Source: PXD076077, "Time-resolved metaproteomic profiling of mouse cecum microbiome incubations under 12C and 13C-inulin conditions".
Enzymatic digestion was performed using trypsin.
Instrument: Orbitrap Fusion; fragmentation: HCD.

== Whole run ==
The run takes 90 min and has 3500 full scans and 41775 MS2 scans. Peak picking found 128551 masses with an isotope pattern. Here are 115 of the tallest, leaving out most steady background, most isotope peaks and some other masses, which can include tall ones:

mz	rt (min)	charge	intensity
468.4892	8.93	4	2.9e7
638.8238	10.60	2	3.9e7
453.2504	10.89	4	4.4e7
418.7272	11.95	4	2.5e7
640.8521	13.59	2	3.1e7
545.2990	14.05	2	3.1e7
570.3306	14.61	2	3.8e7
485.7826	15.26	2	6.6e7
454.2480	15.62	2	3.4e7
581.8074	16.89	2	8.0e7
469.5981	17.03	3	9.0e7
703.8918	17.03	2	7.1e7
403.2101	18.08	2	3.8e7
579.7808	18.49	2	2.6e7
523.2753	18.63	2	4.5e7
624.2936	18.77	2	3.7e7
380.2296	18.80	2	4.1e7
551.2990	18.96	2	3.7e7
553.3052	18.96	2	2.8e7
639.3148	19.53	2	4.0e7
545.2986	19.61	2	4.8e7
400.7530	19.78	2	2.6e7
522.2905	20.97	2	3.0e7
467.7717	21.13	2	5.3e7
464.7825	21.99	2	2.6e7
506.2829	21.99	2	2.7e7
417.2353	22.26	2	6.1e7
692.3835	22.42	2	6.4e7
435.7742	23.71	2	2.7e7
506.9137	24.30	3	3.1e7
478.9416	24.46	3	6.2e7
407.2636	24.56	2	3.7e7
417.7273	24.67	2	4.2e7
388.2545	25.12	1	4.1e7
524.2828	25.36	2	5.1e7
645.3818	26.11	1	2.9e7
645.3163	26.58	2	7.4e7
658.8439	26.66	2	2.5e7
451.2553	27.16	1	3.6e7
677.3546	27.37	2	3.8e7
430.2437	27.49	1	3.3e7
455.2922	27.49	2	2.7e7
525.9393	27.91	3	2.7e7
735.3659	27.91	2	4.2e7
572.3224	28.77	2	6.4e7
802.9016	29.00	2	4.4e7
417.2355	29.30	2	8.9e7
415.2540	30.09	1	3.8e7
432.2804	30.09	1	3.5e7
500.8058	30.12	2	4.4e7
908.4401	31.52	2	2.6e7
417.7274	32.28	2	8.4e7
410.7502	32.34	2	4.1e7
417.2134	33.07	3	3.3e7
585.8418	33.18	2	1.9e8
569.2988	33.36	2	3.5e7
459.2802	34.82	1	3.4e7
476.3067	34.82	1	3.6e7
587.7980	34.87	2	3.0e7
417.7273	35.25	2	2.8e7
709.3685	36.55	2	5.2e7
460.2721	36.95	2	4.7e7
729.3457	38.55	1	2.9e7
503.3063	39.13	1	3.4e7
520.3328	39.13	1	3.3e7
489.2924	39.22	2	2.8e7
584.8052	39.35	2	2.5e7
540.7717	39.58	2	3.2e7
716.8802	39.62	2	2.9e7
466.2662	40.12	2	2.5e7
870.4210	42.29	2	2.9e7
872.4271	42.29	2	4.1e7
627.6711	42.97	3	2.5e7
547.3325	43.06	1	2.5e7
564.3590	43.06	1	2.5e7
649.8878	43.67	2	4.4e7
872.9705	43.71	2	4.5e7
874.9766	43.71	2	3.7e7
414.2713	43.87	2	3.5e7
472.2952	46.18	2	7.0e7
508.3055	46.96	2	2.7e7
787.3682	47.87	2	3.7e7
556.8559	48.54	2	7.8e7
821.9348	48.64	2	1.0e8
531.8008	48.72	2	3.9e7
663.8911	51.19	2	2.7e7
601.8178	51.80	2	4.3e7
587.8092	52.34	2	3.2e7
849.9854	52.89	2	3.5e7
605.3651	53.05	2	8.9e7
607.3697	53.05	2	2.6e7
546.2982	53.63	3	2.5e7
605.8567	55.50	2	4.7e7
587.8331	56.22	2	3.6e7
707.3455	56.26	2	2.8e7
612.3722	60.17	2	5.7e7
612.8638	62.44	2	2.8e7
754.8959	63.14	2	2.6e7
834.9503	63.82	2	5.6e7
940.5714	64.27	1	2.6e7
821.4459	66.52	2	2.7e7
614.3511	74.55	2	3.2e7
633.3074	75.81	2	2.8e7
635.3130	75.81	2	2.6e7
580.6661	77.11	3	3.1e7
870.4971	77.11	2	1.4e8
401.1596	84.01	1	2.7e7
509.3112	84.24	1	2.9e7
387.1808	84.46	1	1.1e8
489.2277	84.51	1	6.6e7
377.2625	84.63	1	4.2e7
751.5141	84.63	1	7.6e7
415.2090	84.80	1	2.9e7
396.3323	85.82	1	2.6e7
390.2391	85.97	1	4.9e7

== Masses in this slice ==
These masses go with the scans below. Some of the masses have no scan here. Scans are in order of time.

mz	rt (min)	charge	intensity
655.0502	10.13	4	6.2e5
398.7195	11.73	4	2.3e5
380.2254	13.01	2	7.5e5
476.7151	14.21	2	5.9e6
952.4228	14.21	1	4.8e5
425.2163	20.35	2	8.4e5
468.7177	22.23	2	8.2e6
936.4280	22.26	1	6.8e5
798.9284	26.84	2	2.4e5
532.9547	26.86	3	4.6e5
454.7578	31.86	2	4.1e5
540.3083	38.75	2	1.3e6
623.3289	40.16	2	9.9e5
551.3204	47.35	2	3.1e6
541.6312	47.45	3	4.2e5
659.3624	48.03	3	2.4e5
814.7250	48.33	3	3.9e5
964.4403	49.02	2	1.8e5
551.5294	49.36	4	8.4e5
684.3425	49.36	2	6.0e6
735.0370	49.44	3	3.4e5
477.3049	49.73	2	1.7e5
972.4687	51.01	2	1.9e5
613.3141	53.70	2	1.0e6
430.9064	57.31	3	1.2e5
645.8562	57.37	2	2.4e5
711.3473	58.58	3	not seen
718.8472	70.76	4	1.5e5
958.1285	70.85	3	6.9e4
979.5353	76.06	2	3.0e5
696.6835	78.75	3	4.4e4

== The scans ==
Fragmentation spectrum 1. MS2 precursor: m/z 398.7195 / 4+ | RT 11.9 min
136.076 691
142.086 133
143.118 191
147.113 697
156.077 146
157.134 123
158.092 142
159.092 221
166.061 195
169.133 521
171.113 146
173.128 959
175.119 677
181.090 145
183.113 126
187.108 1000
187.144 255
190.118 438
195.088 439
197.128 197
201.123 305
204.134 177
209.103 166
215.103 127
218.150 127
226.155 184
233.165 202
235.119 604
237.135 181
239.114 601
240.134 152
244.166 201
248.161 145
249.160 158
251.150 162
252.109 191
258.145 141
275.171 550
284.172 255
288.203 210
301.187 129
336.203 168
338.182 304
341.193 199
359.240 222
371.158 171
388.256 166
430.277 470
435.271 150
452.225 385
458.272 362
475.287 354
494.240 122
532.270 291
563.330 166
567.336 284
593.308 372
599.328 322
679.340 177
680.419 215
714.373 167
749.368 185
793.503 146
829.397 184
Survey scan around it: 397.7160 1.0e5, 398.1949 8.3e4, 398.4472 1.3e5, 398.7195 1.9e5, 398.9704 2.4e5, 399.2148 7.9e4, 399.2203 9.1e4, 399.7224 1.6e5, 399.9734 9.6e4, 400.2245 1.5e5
Peptide matches:
- HNHTATHLLHAALR (99%)
Annotation: 175.119 is y1; 430.277 is y4; 195.088 is b3^2; 567.336 is y5; 284.172 is y5^2; 359.240 is y3; 680.419 is y6; 288.203 is y2; 252.109 is b2; 371.158 is b3-H2O; 793.503 is y7; 158.092 is y1-NH3

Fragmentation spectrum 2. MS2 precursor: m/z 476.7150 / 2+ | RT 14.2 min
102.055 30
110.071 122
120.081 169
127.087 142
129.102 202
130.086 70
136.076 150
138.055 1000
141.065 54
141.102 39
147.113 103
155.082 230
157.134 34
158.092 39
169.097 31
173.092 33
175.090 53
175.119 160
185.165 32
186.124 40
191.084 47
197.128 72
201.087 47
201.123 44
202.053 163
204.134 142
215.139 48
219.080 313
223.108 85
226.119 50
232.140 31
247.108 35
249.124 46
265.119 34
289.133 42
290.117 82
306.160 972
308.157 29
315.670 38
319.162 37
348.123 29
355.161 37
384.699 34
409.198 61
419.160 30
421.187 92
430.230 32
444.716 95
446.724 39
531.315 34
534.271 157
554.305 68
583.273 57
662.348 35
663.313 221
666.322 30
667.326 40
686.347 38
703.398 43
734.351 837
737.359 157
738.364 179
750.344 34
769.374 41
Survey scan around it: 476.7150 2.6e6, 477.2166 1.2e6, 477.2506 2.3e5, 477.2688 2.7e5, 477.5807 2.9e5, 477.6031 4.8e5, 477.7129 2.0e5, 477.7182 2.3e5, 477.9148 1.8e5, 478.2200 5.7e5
Peptide matches:
- AM[Oxidation]AEIDMR (99%)
Annotation: 306.160 is y2; 734.351 is y6; 219.080 is b2; 155.082 is b2-CH4SO; 663.313 is y5; 175.119 is y1; 534.271 is y4; 444.716 is p-CH4SO^2; 421.187 is y3; 290.117 is b3; 583.273 is b6-CH4SO; 226.119 is b3-CH4SO; 191.084 is a2; 289.133 is y2-NH3; 158.092 is y1-NH3; 355.161 is b4-CH4SO; 419.160 is b4; 102.055 is imm. E; 348.123 is int(M[Oxidation]AE)

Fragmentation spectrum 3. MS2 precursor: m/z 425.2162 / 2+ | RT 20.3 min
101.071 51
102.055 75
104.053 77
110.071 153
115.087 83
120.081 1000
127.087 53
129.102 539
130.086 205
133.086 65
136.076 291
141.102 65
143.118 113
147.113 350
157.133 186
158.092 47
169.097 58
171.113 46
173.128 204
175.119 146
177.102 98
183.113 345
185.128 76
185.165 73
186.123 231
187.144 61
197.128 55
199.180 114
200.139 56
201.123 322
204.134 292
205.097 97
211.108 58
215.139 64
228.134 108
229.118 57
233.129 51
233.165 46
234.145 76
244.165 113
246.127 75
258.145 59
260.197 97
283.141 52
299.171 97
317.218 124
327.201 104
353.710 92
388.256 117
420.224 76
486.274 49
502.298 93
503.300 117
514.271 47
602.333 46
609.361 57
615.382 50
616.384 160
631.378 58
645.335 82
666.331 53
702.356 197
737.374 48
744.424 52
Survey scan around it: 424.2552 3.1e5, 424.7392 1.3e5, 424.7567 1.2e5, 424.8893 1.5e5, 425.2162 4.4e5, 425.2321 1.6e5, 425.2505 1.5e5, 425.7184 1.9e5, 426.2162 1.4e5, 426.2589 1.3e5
Peptide matches:
- FGGPAWSK (99%)
Annotation: 120.081 is imm. F; 129.102 is y1-H2O; 147.113 is y1; 130.086 is y1-NH3; 702.356 is y7; 177.102 is a2; 205.097 is b2; 645.335 is y6; 420.224 is y3; 234.145 is y2; 283.141 is int(GGPA)

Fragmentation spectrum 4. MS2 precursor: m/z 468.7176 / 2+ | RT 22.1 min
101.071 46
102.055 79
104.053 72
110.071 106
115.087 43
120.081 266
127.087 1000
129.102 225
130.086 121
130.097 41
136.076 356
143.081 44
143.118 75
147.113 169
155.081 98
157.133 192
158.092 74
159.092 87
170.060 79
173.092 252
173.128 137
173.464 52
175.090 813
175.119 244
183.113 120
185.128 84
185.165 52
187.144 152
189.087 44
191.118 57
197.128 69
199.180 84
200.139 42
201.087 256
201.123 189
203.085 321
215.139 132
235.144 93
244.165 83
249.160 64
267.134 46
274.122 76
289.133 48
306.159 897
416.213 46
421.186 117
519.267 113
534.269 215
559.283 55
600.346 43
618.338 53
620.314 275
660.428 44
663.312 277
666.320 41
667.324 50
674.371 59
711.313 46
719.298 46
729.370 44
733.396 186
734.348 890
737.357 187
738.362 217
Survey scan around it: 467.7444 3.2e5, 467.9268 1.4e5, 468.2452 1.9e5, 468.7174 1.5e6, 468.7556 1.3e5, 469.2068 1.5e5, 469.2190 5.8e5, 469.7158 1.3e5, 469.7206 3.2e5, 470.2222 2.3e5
Against scan 2, the neutral mass is about 15.99 Da lighter. The peaks in common include that scan's y1, y2, y3, y4, y5 and y6. Shifted by that mass: scan 2's b2 to 203.085, b3 to 274.122.
Peptide matches:
- AMAEIDMR (99%)
Annotation: 306.159 is y2; 734.348 is y6; 175.090 is a2; 203.085 is b2; 663.312 is y5; 175.119 is y1; 534.269 is y4; 421.186 is y3; 102.055 is imm. E; 274.122 is b3; 158.092 is y1-NH3; 104.053 is imm. M; 289.133 is y2-NH3

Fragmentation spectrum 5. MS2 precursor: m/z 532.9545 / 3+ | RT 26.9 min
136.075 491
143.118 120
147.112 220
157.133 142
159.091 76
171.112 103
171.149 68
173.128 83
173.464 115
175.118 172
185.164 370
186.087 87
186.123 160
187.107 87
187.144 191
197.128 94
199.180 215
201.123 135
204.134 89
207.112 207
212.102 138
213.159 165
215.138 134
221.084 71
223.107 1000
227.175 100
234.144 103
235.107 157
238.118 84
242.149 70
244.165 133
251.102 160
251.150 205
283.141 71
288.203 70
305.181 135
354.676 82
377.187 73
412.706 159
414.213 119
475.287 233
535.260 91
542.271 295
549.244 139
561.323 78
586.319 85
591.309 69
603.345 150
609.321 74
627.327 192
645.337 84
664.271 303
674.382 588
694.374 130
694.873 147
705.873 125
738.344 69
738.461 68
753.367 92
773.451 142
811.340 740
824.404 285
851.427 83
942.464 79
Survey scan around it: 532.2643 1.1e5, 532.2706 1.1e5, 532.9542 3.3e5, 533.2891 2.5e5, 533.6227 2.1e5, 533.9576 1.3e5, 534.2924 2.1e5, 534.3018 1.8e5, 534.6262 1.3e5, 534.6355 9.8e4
Peptide matches:
- LHYQPNAVAQGLASK (99%)
Annotation: 674.382 is y7; 136.075 is imm. Y; 542.271 is b4; 824.404 is b7; 475.287 is y5; 147.112 is y1; 251.150 is b2; 412.706 is b7^2; 603.345 is y6; 773.451 is y8; 201.123 is y4-NH3^2; 305.181 is y3; 414.213 is b3; 234.144 is y2; 753.367 is b6; 586.319 is y6-NH3; 377.187 is b6^2; 283.141 is int(PNA); 242.149 is int(AVA)

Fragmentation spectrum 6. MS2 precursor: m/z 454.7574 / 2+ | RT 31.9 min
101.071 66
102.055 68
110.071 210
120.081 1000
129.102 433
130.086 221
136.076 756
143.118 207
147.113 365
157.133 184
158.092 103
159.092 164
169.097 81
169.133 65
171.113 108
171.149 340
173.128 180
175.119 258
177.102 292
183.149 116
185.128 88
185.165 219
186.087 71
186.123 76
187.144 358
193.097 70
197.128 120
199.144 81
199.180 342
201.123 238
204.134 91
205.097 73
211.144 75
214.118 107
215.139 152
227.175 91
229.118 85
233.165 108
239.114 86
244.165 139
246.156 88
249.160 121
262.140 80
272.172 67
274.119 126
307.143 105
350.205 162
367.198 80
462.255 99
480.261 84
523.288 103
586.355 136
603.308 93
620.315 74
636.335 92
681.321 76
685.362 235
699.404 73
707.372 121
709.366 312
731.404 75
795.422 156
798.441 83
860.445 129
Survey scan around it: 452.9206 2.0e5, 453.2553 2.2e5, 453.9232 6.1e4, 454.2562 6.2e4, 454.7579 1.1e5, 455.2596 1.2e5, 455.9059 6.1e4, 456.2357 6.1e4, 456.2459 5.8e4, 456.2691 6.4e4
Peptide matches:
- LGYISIDK (85%)
Annotation: 136.076 is imm. Y; 129.102 is y1-H2O; 147.113 is y1; 130.086 is y1-NH3; 143.118 is a2; 795.422 is y7; 171.113 is b2; 462.255 is y4; 262.140 is y2

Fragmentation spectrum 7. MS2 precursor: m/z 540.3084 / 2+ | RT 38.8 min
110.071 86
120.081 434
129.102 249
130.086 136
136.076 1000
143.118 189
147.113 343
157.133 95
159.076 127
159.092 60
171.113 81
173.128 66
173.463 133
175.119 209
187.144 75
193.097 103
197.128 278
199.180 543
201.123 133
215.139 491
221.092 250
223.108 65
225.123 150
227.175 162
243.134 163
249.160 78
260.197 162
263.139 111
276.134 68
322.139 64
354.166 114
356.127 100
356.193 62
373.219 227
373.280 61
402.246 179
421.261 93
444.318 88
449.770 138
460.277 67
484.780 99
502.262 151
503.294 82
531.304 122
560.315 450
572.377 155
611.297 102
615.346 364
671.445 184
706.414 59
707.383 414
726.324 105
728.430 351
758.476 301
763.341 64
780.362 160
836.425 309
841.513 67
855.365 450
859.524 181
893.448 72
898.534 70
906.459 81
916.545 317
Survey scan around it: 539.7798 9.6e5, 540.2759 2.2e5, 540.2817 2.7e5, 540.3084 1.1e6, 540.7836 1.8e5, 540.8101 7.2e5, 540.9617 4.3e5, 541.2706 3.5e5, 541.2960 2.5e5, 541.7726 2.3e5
Peptide matches:
- YGTSVQALLK (99%)
Annotation: 136.076 is imm. Y; 147.113 is y1; 916.545 is y9; 758.476 is y7; 221.092 is b2; 129.102 is y1-H2O; 671.445 is y6; 859.524 is y8; 260.197 is y2; 572.377 is y5; 449.770 is y9-H2O^2; 130.086 is y1-NH3; 531.304 is p-H2O^2; 193.097 is a2; 421.261 is y8-H2O^2; 444.318 is y4; 898.534 is y9-H2O; 841.513 is y8-H2O; 322.139 is b3; 373.280 is y3

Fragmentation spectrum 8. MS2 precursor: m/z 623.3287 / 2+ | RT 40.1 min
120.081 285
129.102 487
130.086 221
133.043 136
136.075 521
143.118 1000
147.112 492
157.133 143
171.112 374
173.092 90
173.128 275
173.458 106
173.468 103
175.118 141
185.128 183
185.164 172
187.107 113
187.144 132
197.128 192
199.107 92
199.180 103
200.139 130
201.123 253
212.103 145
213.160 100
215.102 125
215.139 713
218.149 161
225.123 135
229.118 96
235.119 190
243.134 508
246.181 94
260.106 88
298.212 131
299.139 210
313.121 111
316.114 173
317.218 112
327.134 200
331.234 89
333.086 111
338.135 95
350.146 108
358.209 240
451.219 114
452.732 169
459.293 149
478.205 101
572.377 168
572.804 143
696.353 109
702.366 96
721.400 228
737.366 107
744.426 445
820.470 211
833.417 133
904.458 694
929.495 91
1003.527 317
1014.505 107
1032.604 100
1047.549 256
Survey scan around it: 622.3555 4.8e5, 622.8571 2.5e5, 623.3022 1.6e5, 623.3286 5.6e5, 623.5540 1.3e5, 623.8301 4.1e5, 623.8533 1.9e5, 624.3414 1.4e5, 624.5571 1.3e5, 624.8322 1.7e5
Peptide matches:
- ELVC[Carbamidomethyl]GDIGAIAK (99%)
Annotation: 215.139 is a2; 904.458 is y9; 243.134 is b2; 147.112 is y1; 129.102 is y1-H2O; 744.426 is y8; 1003.527 is y10; 201.123 is y2-NH3; 130.086 is y1-NH3; 452.732 is y9^2; 572.377 is y6; 218.149 is y2; 459.293 is y5; 133.043 is imm. C(cam); 225.123 is b2-H2O; 200.139 is y2-H2O; 333.086 is int(C[Carbamidomethyl]GD); 331.234 is y3

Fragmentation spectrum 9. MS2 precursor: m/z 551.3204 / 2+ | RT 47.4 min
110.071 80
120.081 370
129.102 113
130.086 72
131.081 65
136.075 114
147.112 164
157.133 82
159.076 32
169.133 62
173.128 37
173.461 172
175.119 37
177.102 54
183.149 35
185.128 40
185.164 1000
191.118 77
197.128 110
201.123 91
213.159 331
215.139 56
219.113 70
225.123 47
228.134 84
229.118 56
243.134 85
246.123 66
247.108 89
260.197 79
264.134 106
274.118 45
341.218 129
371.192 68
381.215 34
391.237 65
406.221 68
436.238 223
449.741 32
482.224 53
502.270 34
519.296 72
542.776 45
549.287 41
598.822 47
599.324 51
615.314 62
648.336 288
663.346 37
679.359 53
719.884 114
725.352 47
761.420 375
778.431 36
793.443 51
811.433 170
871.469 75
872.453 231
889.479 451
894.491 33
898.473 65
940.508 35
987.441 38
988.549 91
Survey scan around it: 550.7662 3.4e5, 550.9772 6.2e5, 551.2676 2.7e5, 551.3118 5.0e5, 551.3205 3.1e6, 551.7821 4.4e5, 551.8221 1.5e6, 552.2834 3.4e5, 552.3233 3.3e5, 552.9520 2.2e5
Peptide matches:
- IVQIEQMLK (99%)
Annotation: 185.164 is a2; 889.479 is y7; 761.420 is y6; 213.159 is b2; 648.336 is y5; 872.453 is y7-NH3; 436.238 is y7-H2O^2; 147.112 is y1; 341.218 is b3; 129.102 is y1-H2O; 988.549 is y8; 243.134 is int(IE); 228.134 is int(VQ); 260.197 is y2; 871.469 is y7-H2O; 130.086 is y1-NH3; 519.296 is y4; 371.192 is int(QIE); 391.237 is y3; 215.139 is int(IE-CO); 225.123 is int(IE-H2O); 381.215 is y6^2; 502.270 is y4-NH3

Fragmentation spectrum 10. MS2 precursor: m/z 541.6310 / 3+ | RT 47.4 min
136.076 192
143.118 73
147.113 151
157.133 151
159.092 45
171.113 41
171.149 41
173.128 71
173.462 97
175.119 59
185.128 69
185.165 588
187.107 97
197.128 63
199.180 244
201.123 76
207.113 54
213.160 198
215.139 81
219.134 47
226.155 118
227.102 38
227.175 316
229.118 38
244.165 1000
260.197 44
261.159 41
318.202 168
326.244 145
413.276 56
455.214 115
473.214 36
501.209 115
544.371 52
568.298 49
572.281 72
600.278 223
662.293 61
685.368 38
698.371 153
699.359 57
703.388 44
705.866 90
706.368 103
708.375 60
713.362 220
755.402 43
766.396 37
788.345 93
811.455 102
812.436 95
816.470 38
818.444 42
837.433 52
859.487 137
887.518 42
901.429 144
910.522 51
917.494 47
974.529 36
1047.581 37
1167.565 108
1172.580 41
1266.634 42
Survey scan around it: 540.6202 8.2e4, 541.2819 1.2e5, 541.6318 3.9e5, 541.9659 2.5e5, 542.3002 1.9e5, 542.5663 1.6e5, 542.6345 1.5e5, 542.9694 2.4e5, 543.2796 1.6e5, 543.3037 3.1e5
Peptide matches:
- IVAYEHVLPEIDPK (99%)
Annotation: 244.165 is y2; 185.165 is a2; 713.362 is b6; 213.160 is b2; 136.076 is imm. Y; 698.371 is y6; 147.113 is y1; 226.155 is y2-H2O; 501.209 is int(AYEH); 455.214 is int(PEID); 706.368 is y12^2 iso1; 811.455 is y7; 812.436 is b7; 705.866 is y12^2; 201.123 is int(ID-CO); 143.118 is int(VA-CO); 910.522 is y8; 755.402 is y13^2; 171.113 is int(VA); 685.368 is a6; 229.118 is int(ID); 227.102 is int(PE); 1047.581 is y9

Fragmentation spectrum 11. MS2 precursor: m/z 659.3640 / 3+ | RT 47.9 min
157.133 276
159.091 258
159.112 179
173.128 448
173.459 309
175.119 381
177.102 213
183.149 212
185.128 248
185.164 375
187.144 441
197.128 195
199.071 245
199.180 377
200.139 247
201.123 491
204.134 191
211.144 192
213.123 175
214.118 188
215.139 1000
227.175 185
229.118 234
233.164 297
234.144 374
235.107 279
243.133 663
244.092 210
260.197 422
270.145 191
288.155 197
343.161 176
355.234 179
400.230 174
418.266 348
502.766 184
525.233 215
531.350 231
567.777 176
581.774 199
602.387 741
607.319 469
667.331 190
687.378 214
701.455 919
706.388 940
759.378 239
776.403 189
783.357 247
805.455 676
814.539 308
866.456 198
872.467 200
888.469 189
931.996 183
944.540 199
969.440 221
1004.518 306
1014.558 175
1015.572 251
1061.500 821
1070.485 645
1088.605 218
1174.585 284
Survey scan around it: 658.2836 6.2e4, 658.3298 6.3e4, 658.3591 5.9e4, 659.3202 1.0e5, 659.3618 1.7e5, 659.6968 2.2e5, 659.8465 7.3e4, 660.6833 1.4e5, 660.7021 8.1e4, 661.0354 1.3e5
Peptide matches:
- IPGIHNQQNC[Carbamidomethyl]LVAIAISK (99%)
Annotation: 701.455 is y7; 602.387 is y6; 201.123 is y4-NH3^2; 234.144 is y2; 418.266 is y4; 814.539 is y8; 531.350 is y5; 1088.605 is y10; 183.149 is a2; 581.774 is b10^2; 211.144 is b2; 888.469 is b8; 931.996 is y17^2; 355.234 is int(VAIA)

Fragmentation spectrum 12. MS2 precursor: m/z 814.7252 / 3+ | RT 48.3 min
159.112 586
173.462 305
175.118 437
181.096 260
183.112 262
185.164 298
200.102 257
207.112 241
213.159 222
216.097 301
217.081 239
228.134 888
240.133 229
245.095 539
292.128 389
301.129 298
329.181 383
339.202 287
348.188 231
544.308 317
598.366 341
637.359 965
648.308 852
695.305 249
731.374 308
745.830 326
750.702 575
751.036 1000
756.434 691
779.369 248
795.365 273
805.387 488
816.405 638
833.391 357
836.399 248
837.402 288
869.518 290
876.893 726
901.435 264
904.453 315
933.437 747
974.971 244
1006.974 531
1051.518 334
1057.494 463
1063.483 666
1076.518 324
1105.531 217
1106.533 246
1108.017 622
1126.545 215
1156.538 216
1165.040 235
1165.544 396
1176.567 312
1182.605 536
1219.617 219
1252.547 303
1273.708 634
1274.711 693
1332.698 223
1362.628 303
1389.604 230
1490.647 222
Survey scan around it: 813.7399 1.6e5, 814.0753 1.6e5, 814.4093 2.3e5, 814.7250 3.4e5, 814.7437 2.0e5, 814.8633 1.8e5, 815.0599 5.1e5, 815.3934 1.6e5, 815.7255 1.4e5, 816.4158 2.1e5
Peptide matches:
- LNTTFIYVTHDQTEAM[Oxidation]TLGDR (99%)
Annotation: 228.134 is b2; 933.437 is y16^2; 876.893 is y15^2; 1108.017 is y19^2; 1006.974 is y17^2; 1057.494 is y18^2; 175.118 is y1; 1165.544 is y20^2 iso1; 329.181 is b3; 745.830 is y13^2; 1252.547 is y11; 795.365 is y14^2; 901.435 is y16-CH4SO^2; 695.305 is y12^2; 779.369 is y7; 974.971 is y17-CH4SO^2; 1165.040 is y20^2; 1389.604 is y12; 1490.647 is y13

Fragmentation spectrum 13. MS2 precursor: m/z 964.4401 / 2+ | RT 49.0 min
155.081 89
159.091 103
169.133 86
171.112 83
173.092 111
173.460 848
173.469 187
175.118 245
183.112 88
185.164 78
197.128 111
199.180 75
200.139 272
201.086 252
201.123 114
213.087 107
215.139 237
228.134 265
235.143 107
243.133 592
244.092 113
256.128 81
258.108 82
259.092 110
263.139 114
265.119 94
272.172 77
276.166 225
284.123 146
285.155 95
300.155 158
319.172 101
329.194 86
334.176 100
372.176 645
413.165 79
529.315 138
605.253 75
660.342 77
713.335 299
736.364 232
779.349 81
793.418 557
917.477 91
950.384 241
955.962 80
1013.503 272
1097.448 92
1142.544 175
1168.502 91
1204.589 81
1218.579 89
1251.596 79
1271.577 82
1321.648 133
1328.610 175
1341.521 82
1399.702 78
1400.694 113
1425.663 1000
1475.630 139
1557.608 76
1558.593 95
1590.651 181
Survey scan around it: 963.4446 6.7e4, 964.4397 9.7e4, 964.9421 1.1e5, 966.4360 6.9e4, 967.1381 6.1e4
Peptide matches:
- LEEMPGEEGYPAYLSSR (90%)
Annotation: 1425.663 is y13; 372.176 is b3; 243.133 is b2; 793.418 is y7; 713.335 is y13^2; 1013.503 is y9; 175.118 is y1; 215.139 is a2; 1328.610 is y12; 1142.544 is y10; 284.123 is int(PGE); 1271.577 is y11; 413.165 is int(PGEE)

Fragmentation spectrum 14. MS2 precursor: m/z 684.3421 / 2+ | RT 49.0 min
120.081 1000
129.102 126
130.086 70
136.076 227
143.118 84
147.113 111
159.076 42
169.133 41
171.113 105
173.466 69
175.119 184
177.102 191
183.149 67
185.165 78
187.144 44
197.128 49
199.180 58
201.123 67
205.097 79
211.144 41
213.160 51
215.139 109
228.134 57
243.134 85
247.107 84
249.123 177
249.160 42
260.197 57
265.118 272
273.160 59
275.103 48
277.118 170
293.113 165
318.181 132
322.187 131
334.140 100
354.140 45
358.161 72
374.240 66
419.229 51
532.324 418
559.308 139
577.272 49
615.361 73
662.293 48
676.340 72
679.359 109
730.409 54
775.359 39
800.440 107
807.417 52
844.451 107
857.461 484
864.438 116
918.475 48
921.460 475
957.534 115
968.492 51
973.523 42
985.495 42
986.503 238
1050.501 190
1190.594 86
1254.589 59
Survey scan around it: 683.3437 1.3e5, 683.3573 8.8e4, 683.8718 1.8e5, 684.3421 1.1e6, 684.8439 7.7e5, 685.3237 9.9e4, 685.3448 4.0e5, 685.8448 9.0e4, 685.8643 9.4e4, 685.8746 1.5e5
Peptide matches:
- LGFEGGQM[Oxidation]PLFR (99%)
Annotation: 120.081 is imm. F; 857.461 is y8-CH4SO; 921.460 is y8; 532.324 is y4; 986.503 is y9-CH4SO; 1050.501 is y9; 175.119 is y1; 318.181 is b3; 322.187 is y2; 864.438 is y7; 679.359 is y5; 800.440 is y7-CH4SO; 171.113 is b2; 334.140 is int(GFE); 1190.594 is y11-CH4SO; 143.118 is a2; 615.361 is y5-CH4SO; 1254.589 is y11; 807.417 is y6

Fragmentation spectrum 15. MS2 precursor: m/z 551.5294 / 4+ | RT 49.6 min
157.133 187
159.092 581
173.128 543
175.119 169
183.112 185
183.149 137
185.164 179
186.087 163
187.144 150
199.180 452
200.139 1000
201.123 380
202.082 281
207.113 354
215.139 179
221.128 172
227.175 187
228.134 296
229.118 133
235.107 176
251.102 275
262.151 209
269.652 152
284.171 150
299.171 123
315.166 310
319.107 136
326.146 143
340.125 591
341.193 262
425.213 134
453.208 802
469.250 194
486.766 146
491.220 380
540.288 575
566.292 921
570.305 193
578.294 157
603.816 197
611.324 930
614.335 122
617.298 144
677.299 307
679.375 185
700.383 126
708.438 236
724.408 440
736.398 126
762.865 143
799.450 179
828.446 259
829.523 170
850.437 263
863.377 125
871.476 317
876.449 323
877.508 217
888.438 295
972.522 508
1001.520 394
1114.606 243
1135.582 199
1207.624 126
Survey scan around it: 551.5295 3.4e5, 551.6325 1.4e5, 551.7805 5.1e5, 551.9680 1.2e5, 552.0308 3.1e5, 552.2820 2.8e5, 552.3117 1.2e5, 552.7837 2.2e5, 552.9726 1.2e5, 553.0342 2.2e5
Peptide matches:
- SDHILIGGGM[Oxidation]AYTFLAAQGHK (99%)
Annotation: 611.324 is y6; 566.292 is b5; 453.208 is b4; 340.125 is b3; 540.288 is y5; 972.522 is y9; 724.408 is y7; 871.476 is y8; 228.134 is int(IGG); 850.437 is b9; 341.193 is y3; 1135.582 is y10; 603.816 is y11^2; 469.250 is y4; 679.375 is b6; 284.171 is y2; 486.766 is y9^2; 762.865 is y15^2; 319.107 is int(GGGM[Oxidation]); 425.213 is a4; 736.398 is b7

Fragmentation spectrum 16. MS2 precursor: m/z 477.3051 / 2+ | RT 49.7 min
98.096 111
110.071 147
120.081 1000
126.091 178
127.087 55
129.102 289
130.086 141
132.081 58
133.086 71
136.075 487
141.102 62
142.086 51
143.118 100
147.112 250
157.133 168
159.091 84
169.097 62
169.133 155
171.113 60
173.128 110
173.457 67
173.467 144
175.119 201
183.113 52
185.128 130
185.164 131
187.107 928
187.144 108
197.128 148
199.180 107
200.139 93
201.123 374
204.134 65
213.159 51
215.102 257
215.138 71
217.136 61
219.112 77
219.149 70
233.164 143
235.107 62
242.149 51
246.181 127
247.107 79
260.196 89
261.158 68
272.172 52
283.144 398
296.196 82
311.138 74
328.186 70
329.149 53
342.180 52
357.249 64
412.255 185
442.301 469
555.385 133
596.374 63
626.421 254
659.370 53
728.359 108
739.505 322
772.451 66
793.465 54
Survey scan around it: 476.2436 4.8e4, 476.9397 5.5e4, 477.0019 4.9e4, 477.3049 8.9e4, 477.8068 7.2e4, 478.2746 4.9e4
Peptide matches:
- EVVAIPVVK (80%)
Annotation: 442.301 is y4; 201.123 is a2; 129.102 is y1-H2O; 626.421 is y6; 147.112 is y1; 130.086 is y1-NH3; 555.385 is y5; 246.181 is y2; 328.186 is b3

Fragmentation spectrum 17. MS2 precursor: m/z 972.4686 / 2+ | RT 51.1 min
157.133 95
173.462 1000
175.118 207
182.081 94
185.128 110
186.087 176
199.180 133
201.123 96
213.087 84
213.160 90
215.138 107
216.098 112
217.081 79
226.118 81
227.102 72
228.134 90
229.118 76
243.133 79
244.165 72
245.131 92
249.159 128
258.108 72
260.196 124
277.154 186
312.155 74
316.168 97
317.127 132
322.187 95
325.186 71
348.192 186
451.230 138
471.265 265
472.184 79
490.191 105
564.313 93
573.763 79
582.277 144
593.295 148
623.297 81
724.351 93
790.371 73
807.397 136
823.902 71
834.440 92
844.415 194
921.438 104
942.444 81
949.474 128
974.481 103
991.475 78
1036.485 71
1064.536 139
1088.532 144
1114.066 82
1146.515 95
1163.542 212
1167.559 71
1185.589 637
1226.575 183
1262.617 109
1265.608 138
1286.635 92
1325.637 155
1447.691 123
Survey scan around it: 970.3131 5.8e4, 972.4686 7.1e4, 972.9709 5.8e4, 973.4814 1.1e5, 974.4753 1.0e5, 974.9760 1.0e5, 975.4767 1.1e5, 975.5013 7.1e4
Peptide matches:
- LAHEIDQNNQVGQMLAY (99%)
Annotation: 1163.542 is b10; 348.192 is y3-H2O; 582.277 is b10^2; 1265.608 is y11; 451.230 is b4; 807.397 is b7; 317.127 is int(GQM); 1447.691 is b13; 185.128 is b2; 1262.617 is b11; 921.438 is b8; 316.168 is int(MLA); 157.133 is a2; 322.187 is b3; 1146.515 is b10-NH3; 182.081 is y1; 564.313 is b5; 724.351 is b13^2; 623.297 is b11-NH3^2; 573.763 is b10-NH3^2; 790.371 is b7-NH3

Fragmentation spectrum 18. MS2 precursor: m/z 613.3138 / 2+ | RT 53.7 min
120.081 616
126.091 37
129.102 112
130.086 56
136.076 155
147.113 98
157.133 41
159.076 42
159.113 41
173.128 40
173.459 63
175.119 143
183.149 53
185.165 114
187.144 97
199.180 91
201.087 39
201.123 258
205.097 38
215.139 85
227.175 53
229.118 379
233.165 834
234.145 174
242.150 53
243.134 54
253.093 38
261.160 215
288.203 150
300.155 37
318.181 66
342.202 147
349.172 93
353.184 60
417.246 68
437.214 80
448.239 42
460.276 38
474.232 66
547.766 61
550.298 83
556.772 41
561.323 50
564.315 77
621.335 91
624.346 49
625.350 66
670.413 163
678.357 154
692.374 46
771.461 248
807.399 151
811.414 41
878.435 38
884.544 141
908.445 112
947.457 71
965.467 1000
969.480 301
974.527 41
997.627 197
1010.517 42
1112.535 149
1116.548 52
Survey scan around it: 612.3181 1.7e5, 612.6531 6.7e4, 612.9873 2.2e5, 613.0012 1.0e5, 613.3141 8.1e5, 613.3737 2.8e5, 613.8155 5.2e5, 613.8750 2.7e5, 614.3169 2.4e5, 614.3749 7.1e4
Peptide matches:
- LFGTENFEIR (99%)
Annotation: 965.467 is y8; 233.165 is a2; 120.081 is imm. F; 261.160 is b2; 678.357 is y5; 807.399 is y6; 288.203 is y2; 1112.535 is y9; 175.119 is y1; 908.445 is y7; 215.139 is int(EI-CO); 564.315 is y4; 947.457 is y8-H2O; 417.246 is y3; 474.232 is y8-H2O^2; 318.181 is b3; 547.766 is y9-H2O^2; 243.134 is int(EI); 159.076 is int(GT); 556.772 is y9^2; 205.097 is int(FG)

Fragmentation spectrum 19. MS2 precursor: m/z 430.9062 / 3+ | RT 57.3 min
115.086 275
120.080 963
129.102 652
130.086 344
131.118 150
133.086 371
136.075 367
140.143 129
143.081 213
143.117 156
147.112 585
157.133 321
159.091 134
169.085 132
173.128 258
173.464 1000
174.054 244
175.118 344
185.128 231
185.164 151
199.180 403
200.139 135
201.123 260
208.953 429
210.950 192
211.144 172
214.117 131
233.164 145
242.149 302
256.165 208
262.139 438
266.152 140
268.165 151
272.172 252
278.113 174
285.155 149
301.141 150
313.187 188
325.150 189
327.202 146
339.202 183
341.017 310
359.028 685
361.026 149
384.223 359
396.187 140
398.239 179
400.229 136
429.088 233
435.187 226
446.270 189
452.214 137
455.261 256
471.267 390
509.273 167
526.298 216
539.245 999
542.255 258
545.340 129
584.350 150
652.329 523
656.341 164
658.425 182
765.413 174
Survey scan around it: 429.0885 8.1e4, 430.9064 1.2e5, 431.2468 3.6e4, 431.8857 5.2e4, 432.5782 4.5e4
Peptide matches:
- AALQAALLSW[Trp->Kynurenin]DK (90%)
Annotation: 539.245 is y4; 129.102 is y1-H2O; 147.112 is y1; 652.329 is y5; 262.139 is y2; 384.223 is b4; 130.086 is y1-NH3; 115.086 is a2; 455.261 is b5; 435.187 is y3-NH3; 526.298 is b6; 143.081 is b2; 256.165 is b3; 313.187 is int(ALQ); 765.413 is y6; 509.273 is b6-NH3; 452.214 is y3; 159.091 is imm. W

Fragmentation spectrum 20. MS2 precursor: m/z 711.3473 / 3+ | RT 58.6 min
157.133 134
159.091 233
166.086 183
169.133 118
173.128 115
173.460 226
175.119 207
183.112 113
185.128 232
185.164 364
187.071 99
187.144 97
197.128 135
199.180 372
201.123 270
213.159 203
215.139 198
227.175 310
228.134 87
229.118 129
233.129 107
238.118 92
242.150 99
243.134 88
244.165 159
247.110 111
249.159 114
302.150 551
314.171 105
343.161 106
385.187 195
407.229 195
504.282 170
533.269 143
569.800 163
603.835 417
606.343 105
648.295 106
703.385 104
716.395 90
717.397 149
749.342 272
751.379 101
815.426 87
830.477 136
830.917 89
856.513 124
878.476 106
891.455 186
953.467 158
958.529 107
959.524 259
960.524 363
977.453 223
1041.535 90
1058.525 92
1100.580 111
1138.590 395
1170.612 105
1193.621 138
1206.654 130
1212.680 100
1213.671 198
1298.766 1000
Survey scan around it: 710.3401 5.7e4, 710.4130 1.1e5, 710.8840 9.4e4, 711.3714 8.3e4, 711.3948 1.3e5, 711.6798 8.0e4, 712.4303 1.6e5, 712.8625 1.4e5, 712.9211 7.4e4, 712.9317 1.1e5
Peptide matches: no confident match

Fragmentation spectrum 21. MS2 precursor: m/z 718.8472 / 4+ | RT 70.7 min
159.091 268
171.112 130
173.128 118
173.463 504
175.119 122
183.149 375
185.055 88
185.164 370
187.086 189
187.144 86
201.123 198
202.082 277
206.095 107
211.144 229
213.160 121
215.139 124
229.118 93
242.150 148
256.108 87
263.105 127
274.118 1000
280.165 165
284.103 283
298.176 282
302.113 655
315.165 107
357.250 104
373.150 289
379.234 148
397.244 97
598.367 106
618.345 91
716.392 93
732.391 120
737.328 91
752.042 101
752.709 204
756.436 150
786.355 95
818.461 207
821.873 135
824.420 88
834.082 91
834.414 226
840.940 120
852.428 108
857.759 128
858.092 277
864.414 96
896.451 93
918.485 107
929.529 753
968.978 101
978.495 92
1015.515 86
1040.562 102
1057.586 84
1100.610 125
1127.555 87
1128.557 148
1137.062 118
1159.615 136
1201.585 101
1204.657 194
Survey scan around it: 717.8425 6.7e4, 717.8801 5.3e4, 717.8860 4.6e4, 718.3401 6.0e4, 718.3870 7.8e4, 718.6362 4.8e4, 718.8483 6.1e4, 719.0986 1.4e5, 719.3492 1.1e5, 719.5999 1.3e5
Peptide matches:
- DWAVENGATHYTHWFQPLTGITAEK (90%)
Annotation: 274.118 is a2; 929.529 is y9; 302.113 is b2; 373.150 is b3; 284.103 is b2-H2O; 858.092 is y23^3 iso1; 159.091 is imm. W; 834.414 is y22^3 iso1; 1204.657 is y11; 857.759 is y23^3; 1040.562 is y10-NH3; 896.451 is y15^2; 834.082 is y22^3; 618.345 is y6; 1127.555 is y20-H2O^2; 1015.515 is y17^2; 1057.586 is y10

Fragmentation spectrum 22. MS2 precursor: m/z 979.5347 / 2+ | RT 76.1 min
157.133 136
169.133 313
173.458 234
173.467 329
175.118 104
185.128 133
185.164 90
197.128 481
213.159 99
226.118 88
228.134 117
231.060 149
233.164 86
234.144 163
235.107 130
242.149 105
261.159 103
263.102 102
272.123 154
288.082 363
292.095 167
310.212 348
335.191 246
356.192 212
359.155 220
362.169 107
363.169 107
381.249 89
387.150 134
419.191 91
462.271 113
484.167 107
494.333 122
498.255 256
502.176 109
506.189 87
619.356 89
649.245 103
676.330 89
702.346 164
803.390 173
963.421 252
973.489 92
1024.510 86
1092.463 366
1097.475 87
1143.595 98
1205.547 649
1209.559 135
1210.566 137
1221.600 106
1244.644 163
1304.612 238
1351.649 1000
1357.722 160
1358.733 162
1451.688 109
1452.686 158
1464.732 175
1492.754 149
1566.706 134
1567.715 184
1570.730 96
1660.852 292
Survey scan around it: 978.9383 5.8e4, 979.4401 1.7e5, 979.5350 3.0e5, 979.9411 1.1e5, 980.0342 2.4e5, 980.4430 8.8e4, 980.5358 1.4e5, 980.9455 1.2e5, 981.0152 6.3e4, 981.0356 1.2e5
Peptide matches:
- ALIPVLPTEEEFPYAIR (90%)
Annotation: 1351.649 is y11; 1660.852 is y14; 1464.732 is y12; 157.133 is a2; 185.128 is b2; 494.333 is b5; 175.118 is y1; 619.356 is y5; 676.330 is y11^2; 1024.510 is y8
Probably co-isolated: FLGQGVLTAVENVNGEIAK, 2+, precursor 980.03. Ions: 261.159 is b2; 973.489 is y9; 1143.595 is y11; 1244.644 is y12; 1357.722 is y13

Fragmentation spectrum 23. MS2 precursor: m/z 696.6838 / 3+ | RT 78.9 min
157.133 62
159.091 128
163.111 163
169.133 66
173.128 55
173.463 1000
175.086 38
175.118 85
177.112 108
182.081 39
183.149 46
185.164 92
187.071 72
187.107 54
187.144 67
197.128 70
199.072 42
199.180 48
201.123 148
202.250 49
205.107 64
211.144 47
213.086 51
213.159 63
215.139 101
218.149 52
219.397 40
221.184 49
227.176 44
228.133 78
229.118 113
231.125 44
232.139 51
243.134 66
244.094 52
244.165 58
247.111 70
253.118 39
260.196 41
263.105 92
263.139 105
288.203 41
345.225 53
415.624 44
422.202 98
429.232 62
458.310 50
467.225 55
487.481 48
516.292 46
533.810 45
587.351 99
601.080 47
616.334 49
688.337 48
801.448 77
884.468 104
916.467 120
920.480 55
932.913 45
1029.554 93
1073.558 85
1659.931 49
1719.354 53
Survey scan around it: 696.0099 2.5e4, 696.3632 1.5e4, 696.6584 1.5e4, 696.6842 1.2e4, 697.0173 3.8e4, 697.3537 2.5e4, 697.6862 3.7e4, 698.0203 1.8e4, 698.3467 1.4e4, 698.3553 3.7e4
Peptide matches:
- LSDEGELSEVIDDVELIGR (99%)
Annotation: 201.123 is b2; 916.467 is y8; 587.351 is y5; 1029.554 is y9; 175.118 is y1; 801.448 is y7; 173.128 is a2; 345.225 is y3; 232.139 is y2; 458.310 is y4

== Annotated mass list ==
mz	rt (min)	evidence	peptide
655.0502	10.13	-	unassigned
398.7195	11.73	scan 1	HNHTATHLLHAALR
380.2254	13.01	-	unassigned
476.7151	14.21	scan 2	AM[Oxidation]AEIDMR
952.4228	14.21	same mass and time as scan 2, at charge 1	AM[Oxidation]AEIDMR
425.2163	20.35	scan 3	FGGPAWSK
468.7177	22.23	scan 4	AMAEIDMR
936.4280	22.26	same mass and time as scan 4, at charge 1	AMAEIDMR
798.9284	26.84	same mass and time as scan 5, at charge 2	LHYQPNAVAQGLASK
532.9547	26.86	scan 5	LHYQPNAVAQGLASK
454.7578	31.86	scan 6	LGYISIDK
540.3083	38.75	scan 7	YGTSVQALLK
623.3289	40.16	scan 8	ELVC[Carbamidomethyl]GDIGAIAK
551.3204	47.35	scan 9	IVQIEQMLK
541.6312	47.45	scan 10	IVAYEHVLPEIDPK
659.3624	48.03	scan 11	IPGIHNQQNC[Carbamidomethyl]LVAIAISK
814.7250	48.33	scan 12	LNTTFIYVTHDQTEAM[Oxidation]TLGDR
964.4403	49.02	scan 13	LEEMPGEEGYPAYLSSR
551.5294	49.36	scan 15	SDHILIGGGM[Oxidation]AYTFLAAQGHK
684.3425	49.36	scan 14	LGFEGGQM[Oxidation]PLFR
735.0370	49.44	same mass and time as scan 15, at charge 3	SDHILIGGGM[Oxidation]AYTFLAAQGHK
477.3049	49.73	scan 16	EVVAIPVVK (uncertain)
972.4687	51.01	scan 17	LAHEIDQNNQVGQMLAY
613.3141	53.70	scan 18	LFGTENFEIR
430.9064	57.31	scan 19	AALQAALLSW[Trp->Kynurenin]DK
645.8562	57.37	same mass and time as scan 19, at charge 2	AALQAALLSW[Trp->Kynurenin]DK
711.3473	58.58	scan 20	unassigned
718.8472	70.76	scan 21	DWAVENGATHYTHWFQPLTGITAEK
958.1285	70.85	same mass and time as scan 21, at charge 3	DWAVENGATHYTHWFQPLTGITAEK
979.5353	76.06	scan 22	ALIPVLPTEEEFPYAIR
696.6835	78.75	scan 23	LSDEGELSEVIDDVELIGR